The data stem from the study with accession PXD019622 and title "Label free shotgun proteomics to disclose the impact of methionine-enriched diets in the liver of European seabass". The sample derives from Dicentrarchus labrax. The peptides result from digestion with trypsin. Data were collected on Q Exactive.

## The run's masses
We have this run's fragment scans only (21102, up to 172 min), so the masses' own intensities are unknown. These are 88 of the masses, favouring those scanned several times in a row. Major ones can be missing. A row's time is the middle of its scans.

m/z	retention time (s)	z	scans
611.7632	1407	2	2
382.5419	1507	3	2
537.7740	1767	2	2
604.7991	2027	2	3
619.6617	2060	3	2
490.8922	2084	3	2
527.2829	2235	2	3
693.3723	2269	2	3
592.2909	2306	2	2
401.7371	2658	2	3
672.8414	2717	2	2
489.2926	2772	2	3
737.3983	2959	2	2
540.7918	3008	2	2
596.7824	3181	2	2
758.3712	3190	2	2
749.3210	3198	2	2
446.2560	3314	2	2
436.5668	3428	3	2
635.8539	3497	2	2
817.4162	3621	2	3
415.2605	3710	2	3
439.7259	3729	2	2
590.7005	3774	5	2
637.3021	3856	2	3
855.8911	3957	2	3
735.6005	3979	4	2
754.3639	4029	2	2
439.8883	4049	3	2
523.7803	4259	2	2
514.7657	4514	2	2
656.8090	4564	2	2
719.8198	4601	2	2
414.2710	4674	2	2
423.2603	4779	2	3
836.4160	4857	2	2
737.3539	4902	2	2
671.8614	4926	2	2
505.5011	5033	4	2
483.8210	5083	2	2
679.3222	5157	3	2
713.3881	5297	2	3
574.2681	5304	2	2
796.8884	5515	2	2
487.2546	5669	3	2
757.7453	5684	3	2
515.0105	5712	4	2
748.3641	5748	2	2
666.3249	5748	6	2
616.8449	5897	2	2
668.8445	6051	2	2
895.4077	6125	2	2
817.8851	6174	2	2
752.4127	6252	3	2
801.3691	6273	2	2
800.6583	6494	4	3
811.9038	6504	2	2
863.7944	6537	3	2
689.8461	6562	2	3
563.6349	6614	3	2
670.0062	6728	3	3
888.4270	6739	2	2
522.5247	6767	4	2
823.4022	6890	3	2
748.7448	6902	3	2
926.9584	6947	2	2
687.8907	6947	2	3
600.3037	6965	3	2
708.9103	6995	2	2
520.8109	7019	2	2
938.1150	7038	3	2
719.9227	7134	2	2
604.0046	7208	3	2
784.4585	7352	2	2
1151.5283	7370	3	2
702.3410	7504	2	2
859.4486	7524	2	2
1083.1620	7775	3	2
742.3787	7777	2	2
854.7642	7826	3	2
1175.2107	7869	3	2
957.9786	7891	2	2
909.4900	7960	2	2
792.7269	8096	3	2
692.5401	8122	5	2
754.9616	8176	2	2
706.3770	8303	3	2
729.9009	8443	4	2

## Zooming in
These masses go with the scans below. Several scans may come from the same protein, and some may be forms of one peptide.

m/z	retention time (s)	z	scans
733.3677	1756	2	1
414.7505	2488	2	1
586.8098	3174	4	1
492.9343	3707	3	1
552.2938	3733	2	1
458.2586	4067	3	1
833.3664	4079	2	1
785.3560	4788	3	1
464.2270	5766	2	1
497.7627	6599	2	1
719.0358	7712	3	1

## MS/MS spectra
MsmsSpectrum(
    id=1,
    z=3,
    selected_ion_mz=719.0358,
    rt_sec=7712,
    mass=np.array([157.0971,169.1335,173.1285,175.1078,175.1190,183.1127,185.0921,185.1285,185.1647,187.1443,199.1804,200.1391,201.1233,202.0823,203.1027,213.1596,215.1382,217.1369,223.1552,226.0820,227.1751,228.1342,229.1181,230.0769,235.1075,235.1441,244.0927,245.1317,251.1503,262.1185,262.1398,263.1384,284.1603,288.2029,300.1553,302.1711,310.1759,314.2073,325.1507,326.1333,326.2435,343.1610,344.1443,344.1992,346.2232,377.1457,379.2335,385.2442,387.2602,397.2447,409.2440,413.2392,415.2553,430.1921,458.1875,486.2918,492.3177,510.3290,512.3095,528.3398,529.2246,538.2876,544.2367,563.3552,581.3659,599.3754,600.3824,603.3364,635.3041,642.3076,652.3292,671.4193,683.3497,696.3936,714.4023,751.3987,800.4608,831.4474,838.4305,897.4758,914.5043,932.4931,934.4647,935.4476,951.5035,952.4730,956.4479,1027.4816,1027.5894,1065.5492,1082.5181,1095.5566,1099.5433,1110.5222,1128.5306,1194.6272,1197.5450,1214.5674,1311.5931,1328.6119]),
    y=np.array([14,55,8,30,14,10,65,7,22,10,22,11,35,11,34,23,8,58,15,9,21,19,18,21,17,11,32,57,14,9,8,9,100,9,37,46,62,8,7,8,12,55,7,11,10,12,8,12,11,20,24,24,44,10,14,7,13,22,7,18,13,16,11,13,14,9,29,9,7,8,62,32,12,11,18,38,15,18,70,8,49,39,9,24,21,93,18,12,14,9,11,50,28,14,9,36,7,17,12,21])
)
Peptide: HILGFDTGDATLNEAAQILR (highly likely, 90%)
Peak identities:
- y8, 914.5043
- y6, 671.4193
- y5, 600.3824
- b9, 956.4479
- y7, 800.4608
- a2, 223.1552
- y1, 175.1190
- y9, 1027.5894
- b11-H2O, 1110.5222
- b2, 251.1503
- b10, 1027.4816
- b6, 683.3497
- b3-H2O, 346.2232
- b11, 1128.5306
- b18²⁺, 934.4647
- y2, 288.2029
- y8-NH3, 897.4758

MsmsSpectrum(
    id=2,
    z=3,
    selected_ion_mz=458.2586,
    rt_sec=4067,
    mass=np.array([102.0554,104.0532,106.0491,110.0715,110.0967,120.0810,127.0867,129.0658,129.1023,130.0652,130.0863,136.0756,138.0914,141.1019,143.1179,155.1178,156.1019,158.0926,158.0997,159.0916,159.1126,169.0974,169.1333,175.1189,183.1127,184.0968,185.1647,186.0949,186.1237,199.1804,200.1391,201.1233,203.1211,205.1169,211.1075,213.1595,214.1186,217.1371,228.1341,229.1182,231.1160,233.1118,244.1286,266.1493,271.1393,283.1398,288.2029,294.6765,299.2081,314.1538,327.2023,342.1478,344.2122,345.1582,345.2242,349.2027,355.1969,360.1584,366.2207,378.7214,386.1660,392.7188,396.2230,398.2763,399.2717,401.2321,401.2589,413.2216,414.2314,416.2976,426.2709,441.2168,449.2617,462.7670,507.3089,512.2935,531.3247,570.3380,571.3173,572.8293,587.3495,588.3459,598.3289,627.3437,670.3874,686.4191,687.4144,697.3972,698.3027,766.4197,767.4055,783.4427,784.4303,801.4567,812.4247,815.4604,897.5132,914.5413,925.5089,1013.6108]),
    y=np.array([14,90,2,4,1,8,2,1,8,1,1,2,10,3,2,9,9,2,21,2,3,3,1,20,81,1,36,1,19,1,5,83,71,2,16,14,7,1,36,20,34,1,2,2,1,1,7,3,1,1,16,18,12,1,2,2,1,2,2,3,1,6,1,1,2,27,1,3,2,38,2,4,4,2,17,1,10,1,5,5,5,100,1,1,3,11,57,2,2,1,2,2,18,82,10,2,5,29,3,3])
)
Peptide: EVMVINVGDKLR (almost certain, 99%)
Peak identities:
- y5, 588.3459
- Imm-M, 104.0532
- a2, 201.1233
- y7, 801.4567
- internal VM-CO, 203.1211
- y6, 687.4144
- y3, 416.2976
- internal VI-CO, 185.1647
- internal IN, 228.1341
- internal VM, 231.1160
- y8, 914.5413
- y7²⁺, 401.2321
- b2, 229.1182
- y1, 175.1189
- internal NV-CO, 186.1237
- y7-NH3, 784.4303
- b3-H2O, 342.1478
- y9²⁺, 507.3089
- b2-H2O, 211.1075
- internal VIN, 327.2023
- a1, 102.0554
- internal VI, 213.1595
- y6²⁺, 344.2122
- y4, 531.3247
- y2, 288.2029
- internal NV, 214.1186
- y7-NH3²⁺, 392.7188
- y8-NH3, 897.5132
- y10²⁺, 572.8293
- y5-NH3, 571.3173
- y3-NH3²⁺, 200.1391
- y8-NH3²⁺, 449.2617
- b4-H2O, 441.2168
- y6-NH3, 670.3874
- y5²⁺, 294.6765
- y9, 1013.6108
- b3, 360.1584
- internal GDKL, 414.2314
- internal VINV, 426.2709
- y1-NH3, 158.0926
- y3-NH3, 399.2717
- b7-H2O, 767.4055
- internal DK, 244.1286
- y7-H2O, 783.4427
- internal NVGD, 386.1660
- y5-H2O, 570.3380
- internal NVG, 271.1393

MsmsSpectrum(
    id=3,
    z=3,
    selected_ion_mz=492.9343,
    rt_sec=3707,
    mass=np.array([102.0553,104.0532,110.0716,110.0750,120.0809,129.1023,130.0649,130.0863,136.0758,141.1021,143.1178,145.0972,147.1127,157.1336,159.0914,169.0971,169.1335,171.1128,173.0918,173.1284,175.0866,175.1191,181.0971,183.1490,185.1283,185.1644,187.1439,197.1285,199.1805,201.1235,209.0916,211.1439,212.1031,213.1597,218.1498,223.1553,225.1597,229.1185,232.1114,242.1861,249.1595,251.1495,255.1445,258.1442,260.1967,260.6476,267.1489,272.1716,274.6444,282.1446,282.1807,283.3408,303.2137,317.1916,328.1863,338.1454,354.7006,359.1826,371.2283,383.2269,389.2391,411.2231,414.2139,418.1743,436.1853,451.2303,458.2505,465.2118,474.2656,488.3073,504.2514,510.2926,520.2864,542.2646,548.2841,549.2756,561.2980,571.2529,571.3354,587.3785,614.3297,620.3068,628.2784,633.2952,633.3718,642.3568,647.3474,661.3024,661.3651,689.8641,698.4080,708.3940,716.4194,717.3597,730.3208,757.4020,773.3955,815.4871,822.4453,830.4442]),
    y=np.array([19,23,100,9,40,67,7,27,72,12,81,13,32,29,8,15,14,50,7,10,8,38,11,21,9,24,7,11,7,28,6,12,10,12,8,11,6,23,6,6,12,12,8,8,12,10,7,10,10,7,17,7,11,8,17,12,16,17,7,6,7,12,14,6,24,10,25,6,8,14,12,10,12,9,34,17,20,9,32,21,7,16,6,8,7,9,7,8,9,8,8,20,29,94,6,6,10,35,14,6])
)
Peptide: VPLAEHLPAIC(cam)EK (almost certain, 99%)
Peak identities:
- Imm-H, 110.0716
- y6, 717.3597
- y1-H2O, 129.1023
- internal PLAEH, 548.2841
- y1, 147.1127
- y1-NH3, 130.0863
- y3, 436.1853
- Imm-E, 102.0553
- internal PLA, 282.1807
- y6²⁺, 359.1826
- y4, 549.2756
- y5, 620.3068
- a2, 169.1335
- internal AEH, 338.1454
- internal PLAE, 411.2231
- b2, 197.1285
- b5, 510.2926
- internal LAEH, 451.2303
- internal PAIC(cam)E, 571.2529
- internal PLAEHL, 661.3651
- y2-H2O, 258.1442
- b6, 647.3474
- y3-H2O, 418.1743
- y7, 830.4442
Further peaks fit a co-eluting peptide: AVVEVVEIK, charge 2, m/z 493.30; its peaks: b2 171.1128, y2 260.1967, y3 389.2391, y4 488.3073, y5 587.3785, y6 716.4194, y7 815.4871

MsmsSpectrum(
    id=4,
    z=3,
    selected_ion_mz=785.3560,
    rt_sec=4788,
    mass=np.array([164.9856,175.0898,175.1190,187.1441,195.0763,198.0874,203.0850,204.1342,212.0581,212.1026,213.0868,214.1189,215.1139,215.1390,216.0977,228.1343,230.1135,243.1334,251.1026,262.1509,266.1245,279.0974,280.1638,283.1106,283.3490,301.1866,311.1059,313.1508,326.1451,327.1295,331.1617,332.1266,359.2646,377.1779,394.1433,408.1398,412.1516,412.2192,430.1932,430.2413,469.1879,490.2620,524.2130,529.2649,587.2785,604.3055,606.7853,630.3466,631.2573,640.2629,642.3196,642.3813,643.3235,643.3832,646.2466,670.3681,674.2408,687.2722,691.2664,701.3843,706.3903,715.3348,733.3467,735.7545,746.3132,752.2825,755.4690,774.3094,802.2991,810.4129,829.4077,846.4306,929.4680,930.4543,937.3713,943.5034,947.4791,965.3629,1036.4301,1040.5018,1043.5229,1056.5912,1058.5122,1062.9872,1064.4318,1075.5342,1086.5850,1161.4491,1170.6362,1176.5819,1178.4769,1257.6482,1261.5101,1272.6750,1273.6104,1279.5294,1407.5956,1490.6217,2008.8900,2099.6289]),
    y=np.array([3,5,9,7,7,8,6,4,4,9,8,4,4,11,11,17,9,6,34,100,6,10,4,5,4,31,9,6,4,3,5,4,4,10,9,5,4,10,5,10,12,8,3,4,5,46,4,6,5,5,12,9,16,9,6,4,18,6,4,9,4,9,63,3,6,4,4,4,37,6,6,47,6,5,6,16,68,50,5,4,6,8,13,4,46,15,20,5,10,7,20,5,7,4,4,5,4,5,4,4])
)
Peptide: DYEEHQYVNTQTLENLDSR (almost certain, 99%)
Peak identities:
- y2, 262.1509
- y8, 947.4791
- y6, 733.3467
- b7, 965.3629
- y7, 846.4306
- b8, 1064.4318
- y5, 604.3055
- b6, 802.2991
- a2, 251.1026
- b9, 1178.4769
- b5, 674.2408
- y9, 1075.5342
- y9-NH3, 1058.5122
- internal NT, 216.0977
- internal TL, 215.1390
- b2, 279.0974
- y3, 377.1779
- internal TQ-H2O, 212.1026
- y1, 175.1190
- y6-H2O, 715.3348
- internal TQ, 230.1135
- y4, 490.2620
- internal NT-H2O, 198.0874
- b10-H2O, 1261.5101
- y10, 1176.5819
- internal TL-CO, 187.1441
- a7, 937.3713
- y8-H2O, 929.4680
- internal TQT-H2O, 313.1508
- internal LE, 243.1334
- internal HQ, 266.1245
- a5, 646.2466
- y7-NH3, 829.4077
- y8-NH3, 930.4543
- b3, 408.1398
- internal TQT, 331.1617
- y5-NH3, 587.2785
- b10, 1279.5294
- a8, 1036.4301
- b12-H2O, 1490.6217
- internal NLDS, 430.1932
- b10-H2O²⁺, 631.2573
- b9-NH3, 1161.4491
- b10²⁺, 640.2629
- y9-H2O²⁺, 529.2649
- a6, 774.3094
- y11-NH3, 1273.6104
- internal VN, 214.1189
- internal EEHQ, 524.2130
Further peaks fit a co-eluting peptide: LNATNIELATVEPGK, charge 2, m/z 785.43; its peaks: y2 204.1342, b2 228.1343, y3 301.1866, y6 630.3466, y7 701.3843, y9 943.5034, y10 1056.5912, y11 1170.6362

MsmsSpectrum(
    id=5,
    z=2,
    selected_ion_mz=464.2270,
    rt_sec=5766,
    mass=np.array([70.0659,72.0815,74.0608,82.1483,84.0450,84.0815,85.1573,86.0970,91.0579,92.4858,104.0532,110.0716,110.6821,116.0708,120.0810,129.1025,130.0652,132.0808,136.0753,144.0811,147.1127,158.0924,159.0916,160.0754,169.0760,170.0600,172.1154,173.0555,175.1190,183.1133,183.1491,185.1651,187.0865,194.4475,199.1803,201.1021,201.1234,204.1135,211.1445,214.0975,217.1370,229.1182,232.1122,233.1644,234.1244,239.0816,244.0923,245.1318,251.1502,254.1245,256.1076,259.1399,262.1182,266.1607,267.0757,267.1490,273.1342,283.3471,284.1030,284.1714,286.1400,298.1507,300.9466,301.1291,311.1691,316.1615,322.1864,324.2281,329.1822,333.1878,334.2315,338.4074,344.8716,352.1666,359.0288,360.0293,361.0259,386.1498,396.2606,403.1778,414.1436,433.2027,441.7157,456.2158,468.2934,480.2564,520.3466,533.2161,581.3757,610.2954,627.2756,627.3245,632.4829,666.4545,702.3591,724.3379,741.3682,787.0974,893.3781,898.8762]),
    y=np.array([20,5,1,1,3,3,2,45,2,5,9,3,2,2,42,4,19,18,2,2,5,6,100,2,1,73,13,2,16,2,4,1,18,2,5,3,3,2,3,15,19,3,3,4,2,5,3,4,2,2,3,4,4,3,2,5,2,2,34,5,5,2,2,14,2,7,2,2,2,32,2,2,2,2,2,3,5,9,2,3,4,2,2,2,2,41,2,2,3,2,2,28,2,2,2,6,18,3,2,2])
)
Peptide: WNFFGTR (almost certain, 99%)
Peak identities:
- Imm-W, 159.0916
- Imm-F, 120.0810
- y4, 480.2564
- b2-NH3, 284.1030
- y3, 333.1878
- y5, 627.3245
- y6, 741.3682
- y1, 175.1190
- b2, 301.1291
- y3-NH3, 316.1615
- y1-NH3, 158.0924
- y6-NH3, 724.3379
- y2-NH3, 259.1399
- internal NF, 262.1182
- internal FFG, 352.1666
- a2, 273.1342
- y5-NH3, 610.2954
- internal NF-CO, 234.1244
- Imm-T, 74.0608

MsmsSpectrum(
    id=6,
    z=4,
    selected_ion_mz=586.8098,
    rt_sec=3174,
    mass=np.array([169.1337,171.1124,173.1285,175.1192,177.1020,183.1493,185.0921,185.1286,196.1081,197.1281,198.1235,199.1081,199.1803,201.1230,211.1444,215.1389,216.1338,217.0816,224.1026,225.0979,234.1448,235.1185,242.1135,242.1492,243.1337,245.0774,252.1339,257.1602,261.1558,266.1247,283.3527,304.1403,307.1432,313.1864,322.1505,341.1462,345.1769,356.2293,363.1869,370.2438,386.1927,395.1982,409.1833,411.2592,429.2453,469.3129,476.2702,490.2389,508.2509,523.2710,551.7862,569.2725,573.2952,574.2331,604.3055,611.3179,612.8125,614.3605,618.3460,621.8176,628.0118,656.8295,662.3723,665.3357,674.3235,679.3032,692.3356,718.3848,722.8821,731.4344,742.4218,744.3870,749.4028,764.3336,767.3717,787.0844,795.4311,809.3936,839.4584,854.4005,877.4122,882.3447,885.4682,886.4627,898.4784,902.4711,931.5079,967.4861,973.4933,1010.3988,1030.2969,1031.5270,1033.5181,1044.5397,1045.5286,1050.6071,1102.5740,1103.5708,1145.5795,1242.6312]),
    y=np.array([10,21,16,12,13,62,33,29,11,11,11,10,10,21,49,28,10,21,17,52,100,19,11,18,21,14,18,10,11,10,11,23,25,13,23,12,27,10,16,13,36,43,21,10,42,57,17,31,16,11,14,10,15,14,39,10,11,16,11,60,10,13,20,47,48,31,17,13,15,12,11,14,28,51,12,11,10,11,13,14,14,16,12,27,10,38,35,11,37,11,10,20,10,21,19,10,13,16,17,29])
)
Peptide: SPHSPVSPLLSPTASHSSVIESK (highly likely, 95%)
Peak identities:
- y2, 234.1448
- y12²⁺, 621.8176
- b7-H2O, 674.3235
- y13²⁺, 665.3357
- b8²⁺, 395.1982
- b9, 902.4711
- y9, 973.4933
- b8-H2O²⁺, 386.1927
- b2, 185.0921
- y12, 1242.6312
- y7, 749.4028
- y3-H2O, 345.1769
- y8, 886.4627
- b3, 322.1505
- b3-H2O, 304.1403
- y10, 1044.5397
- b4, 409.1833
- y6, 662.3723
- y4, 476.2702
- b7, 692.3356
- y11, 1145.5795
- y3, 363.1869
- y11²⁺, 573.2952
- y12-H2O²⁺, 612.8125
- y2-H2O, 216.1338
- internal SPLL, 411.2592
Further peaks fit a co-eluting peptide: KQLVPGSEFPLHQENSNMC(cam)K, charge 4, m/z 586.54; its peaks: b2 257.1602, y2 307.1432, b3 370.2438, b4 469.3129, b8 839.4584, y7 882.3447, y8 1010.3988

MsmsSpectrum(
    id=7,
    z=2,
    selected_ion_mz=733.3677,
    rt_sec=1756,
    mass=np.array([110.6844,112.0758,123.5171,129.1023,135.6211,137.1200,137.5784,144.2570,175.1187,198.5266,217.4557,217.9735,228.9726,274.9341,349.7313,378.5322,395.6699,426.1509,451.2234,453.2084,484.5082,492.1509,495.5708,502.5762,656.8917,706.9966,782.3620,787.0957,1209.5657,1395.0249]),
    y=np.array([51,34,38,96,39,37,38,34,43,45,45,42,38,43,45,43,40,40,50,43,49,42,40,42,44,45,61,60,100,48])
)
Peptide: KQAENLTVEYDR (highly likely, 90%)
Peak identities:
- y10, 1209.5657
- y6, 782.3620
- y3, 453.2084
- y1, 175.1187

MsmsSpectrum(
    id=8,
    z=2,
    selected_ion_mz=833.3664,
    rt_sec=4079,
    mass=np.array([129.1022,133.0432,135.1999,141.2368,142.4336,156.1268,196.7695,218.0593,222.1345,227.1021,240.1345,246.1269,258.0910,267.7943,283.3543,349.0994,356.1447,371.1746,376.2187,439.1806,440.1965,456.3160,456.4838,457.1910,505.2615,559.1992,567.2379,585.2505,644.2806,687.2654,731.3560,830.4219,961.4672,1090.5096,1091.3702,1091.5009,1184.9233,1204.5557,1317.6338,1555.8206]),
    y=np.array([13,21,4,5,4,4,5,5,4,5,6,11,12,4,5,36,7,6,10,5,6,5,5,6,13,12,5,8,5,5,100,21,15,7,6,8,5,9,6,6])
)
Peptide: MGC(cam)LNEMVPEETQK (almost certain, 99%)
Peak identities:
- y6, 731.3560
- b3, 349.0994
- y7, 830.4219
- Imm-C(cam), 133.0432
- y8, 961.4672
- y1-H2O, 129.1022
- y4, 505.2615
- b5-NH3, 559.1992
- y3, 376.2187
- y10, 1204.5557
- internal PEETQ, 585.2505
- y9, 1090.5096
- internal PEE, 356.1447
- y11, 1317.6338
- internal PEET, 457.1910
- internal PE, 227.1021
- internal GC(cam), 218.0593

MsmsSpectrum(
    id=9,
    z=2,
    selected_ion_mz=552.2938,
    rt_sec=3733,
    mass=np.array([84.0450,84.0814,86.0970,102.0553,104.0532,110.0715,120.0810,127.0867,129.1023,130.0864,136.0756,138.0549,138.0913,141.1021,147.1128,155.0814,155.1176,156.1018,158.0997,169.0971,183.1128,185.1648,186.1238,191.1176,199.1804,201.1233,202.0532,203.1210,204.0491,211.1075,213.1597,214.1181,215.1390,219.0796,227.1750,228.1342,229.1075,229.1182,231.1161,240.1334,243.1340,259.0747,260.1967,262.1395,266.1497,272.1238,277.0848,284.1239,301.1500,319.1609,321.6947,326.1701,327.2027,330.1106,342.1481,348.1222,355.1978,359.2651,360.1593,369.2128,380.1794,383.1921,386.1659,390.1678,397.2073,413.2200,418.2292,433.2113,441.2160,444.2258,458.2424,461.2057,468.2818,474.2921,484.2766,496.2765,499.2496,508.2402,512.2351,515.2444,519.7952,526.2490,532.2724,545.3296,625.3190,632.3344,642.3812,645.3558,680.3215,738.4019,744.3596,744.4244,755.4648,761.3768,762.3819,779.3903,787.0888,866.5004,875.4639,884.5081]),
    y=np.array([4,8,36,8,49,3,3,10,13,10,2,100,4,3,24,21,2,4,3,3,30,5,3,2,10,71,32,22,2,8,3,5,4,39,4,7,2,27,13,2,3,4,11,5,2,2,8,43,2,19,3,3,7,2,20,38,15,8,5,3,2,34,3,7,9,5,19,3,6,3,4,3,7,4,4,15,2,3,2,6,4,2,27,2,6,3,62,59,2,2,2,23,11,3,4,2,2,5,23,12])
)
Compared with scan 2, this peptide measures about 269.18 Da lighter. Shared peaks include scan 2's b2 and b3. Shifted by that mass: that scan's y3 to 147.1128 (y1 here), y4 to 262.1395 (y2 here), y5 to 319.1609 (y3 here), y6 to 418.2292 (y4 here), y7 to 532.2724 (y5 here).
Peptide: EVMVINVGDK (almost certain, 99%)
Peak identities:
- a2, 201.1233
- y6, 645.3558
- Imm-M, 104.0532
- Imm-L/I, 86.0970
- b2, 229.1182
- y5, 532.2724
- y1, 147.1128
- y8, 875.4639
- y7, 744.4244
- b3-H2O, 342.1481
- y3, 319.1609
- y4, 418.2292
- y1-H2O, 129.1023
- y1-NH3, 130.0864
- Imm-K-NH3, 84.0814
- a1, 102.0553
- b2-H2O, 211.1075
- internal VIN, 327.2027
- b4-H2O, 441.2160
- y5-NH3, 515.2444
- b3, 360.1593
- y2, 262.1395
- Imm-E-H2O, 84.0450
- internal MVIN, 458.2424
- internal NVGD, 386.1659
- internal VGD, 272.1238
- y3-H2O, 301.1500

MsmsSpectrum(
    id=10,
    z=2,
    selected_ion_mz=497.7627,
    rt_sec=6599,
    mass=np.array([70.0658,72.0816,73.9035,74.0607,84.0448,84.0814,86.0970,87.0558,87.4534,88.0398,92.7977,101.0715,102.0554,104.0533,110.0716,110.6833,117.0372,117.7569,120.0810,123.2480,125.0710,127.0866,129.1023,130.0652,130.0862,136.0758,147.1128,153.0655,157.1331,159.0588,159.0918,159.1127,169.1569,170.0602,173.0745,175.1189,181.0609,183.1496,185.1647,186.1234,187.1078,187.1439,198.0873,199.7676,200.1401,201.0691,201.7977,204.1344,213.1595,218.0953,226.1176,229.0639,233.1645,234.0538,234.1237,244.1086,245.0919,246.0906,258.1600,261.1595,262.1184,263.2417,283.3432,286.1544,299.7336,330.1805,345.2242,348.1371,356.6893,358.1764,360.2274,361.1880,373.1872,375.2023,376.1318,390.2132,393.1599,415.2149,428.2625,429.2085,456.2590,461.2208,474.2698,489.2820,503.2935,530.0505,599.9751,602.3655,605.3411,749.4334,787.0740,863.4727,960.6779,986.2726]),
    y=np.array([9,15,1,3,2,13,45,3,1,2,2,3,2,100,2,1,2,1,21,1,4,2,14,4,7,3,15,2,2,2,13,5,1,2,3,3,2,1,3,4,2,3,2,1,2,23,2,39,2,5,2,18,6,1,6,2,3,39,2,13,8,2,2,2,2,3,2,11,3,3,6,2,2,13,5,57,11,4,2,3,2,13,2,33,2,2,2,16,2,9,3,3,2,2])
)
Peptide: MNFLVWGK (almost certain, 99%)
Peak identities:
- Imm-M, 104.0533
- y3, 390.2132
- Imm-L/I, 86.0970
- b2, 246.0906
- y2, 204.1344
- y4, 489.2820
- Imm-F, 120.0810
- b2-NH3, 229.0639
- y5, 602.3655
- Imm-V, 72.0816
- y1, 147.1128
- y1-H2O, 129.1023
- internal NFL, 375.2023
- Imm-W, 159.0918
- internal FL, 261.1595
- Imm-K-NH3, 84.0814
- b3, 393.1599
- y6, 749.4334
- internal NF, 262.1184
- y1-NH3, 130.0862
- internal FLV, 360.2274
- internal FL-CO, 233.1645
- internal NF-CO, 234.1237
- a2, 218.0953
- b3-NH3, 376.1318
- y2-H2O, 186.1234
- Imm-N, 87.0558
- internal LV-CO, 185.1647
- y7, 863.4727
- y3-NH3, 373.1872
- internal NFLV, 474.2698
- internal VW-CO, 258.1600
- internal VW, 286.1544
- internal WG, 244.1086
- internal LV, 213.1595
- internal LVWG, 456.2590
- y2-NH3, 187.1078

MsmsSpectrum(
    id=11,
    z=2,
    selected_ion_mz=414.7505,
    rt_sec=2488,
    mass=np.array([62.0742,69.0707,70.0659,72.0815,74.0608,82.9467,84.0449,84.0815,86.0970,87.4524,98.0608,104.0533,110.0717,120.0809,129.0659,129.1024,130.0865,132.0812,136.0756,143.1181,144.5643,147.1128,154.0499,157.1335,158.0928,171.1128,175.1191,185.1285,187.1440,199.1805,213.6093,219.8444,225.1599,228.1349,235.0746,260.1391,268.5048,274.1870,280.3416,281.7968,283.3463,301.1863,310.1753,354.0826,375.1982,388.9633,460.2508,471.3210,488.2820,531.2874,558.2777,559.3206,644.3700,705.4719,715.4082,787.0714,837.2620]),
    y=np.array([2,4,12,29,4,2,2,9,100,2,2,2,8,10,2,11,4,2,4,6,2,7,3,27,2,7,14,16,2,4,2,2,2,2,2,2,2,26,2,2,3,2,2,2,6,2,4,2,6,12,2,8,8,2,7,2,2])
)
Peptide: IGVAIAER (highly likely, 85%)
Peak identities:
- Imm-L/I, 86.0970
- Imm-V, 72.0815
- internal AI-CO, 157.1335
- internal AI, 185.1285
- y1, 175.1191
- y5, 559.3206
- y7, 715.4082
- b2, 171.1128
- y4, 488.2820
- y3, 375.1982
- a2, 143.1181
- internal GVA, 228.1349
- Imm-E-H2O, 84.0449
- y1-NH3, 158.0928

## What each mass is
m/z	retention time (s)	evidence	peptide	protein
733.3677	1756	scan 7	KQAENLTVEYDR	bcap31
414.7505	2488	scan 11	IGVAIAER	grhprb
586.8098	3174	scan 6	SPHSPVSPLLSPTASHSSVIESK	cobll1b
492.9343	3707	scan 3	VPLAEHLPAIC(cam)EK	cobll1b
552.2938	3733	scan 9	EVMVINVGDK	atp5f1c
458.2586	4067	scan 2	EVMVINVGDKLR	atp5f1c
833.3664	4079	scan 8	MGC(cam)LNEMVPEETQK	Cytochrome P450 family 27 subfamily A member 3 (A0A8C4FEL1)
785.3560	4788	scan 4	DYEEHQYVNTQTLENLDSR	shc2
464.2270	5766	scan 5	WNFFGTR	Putative monooxygenase p33MONOX (A0A8C4F1X6)
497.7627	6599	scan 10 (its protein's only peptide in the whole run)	MNFLVWGK	dihydrofolate reductase (A0A8C4I103) (rests on one peptide)
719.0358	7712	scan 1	HILGFDTGDATLNEAAQILR	rtraf

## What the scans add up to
- Scans 2 and 9: 2 peptides of ATP synthase subunit gamma (atp5f1c, A0A8C4IM61). These scans cover residues 123-134 of its 294 residues.
- Scans 3 and 6: 2 peptides of Cordon-bleu WH2 repeat protein like 1 (cobll1b, A0A8C4HRX7). These scans cover residues 195-207 and 976-998 of its 1041 residues.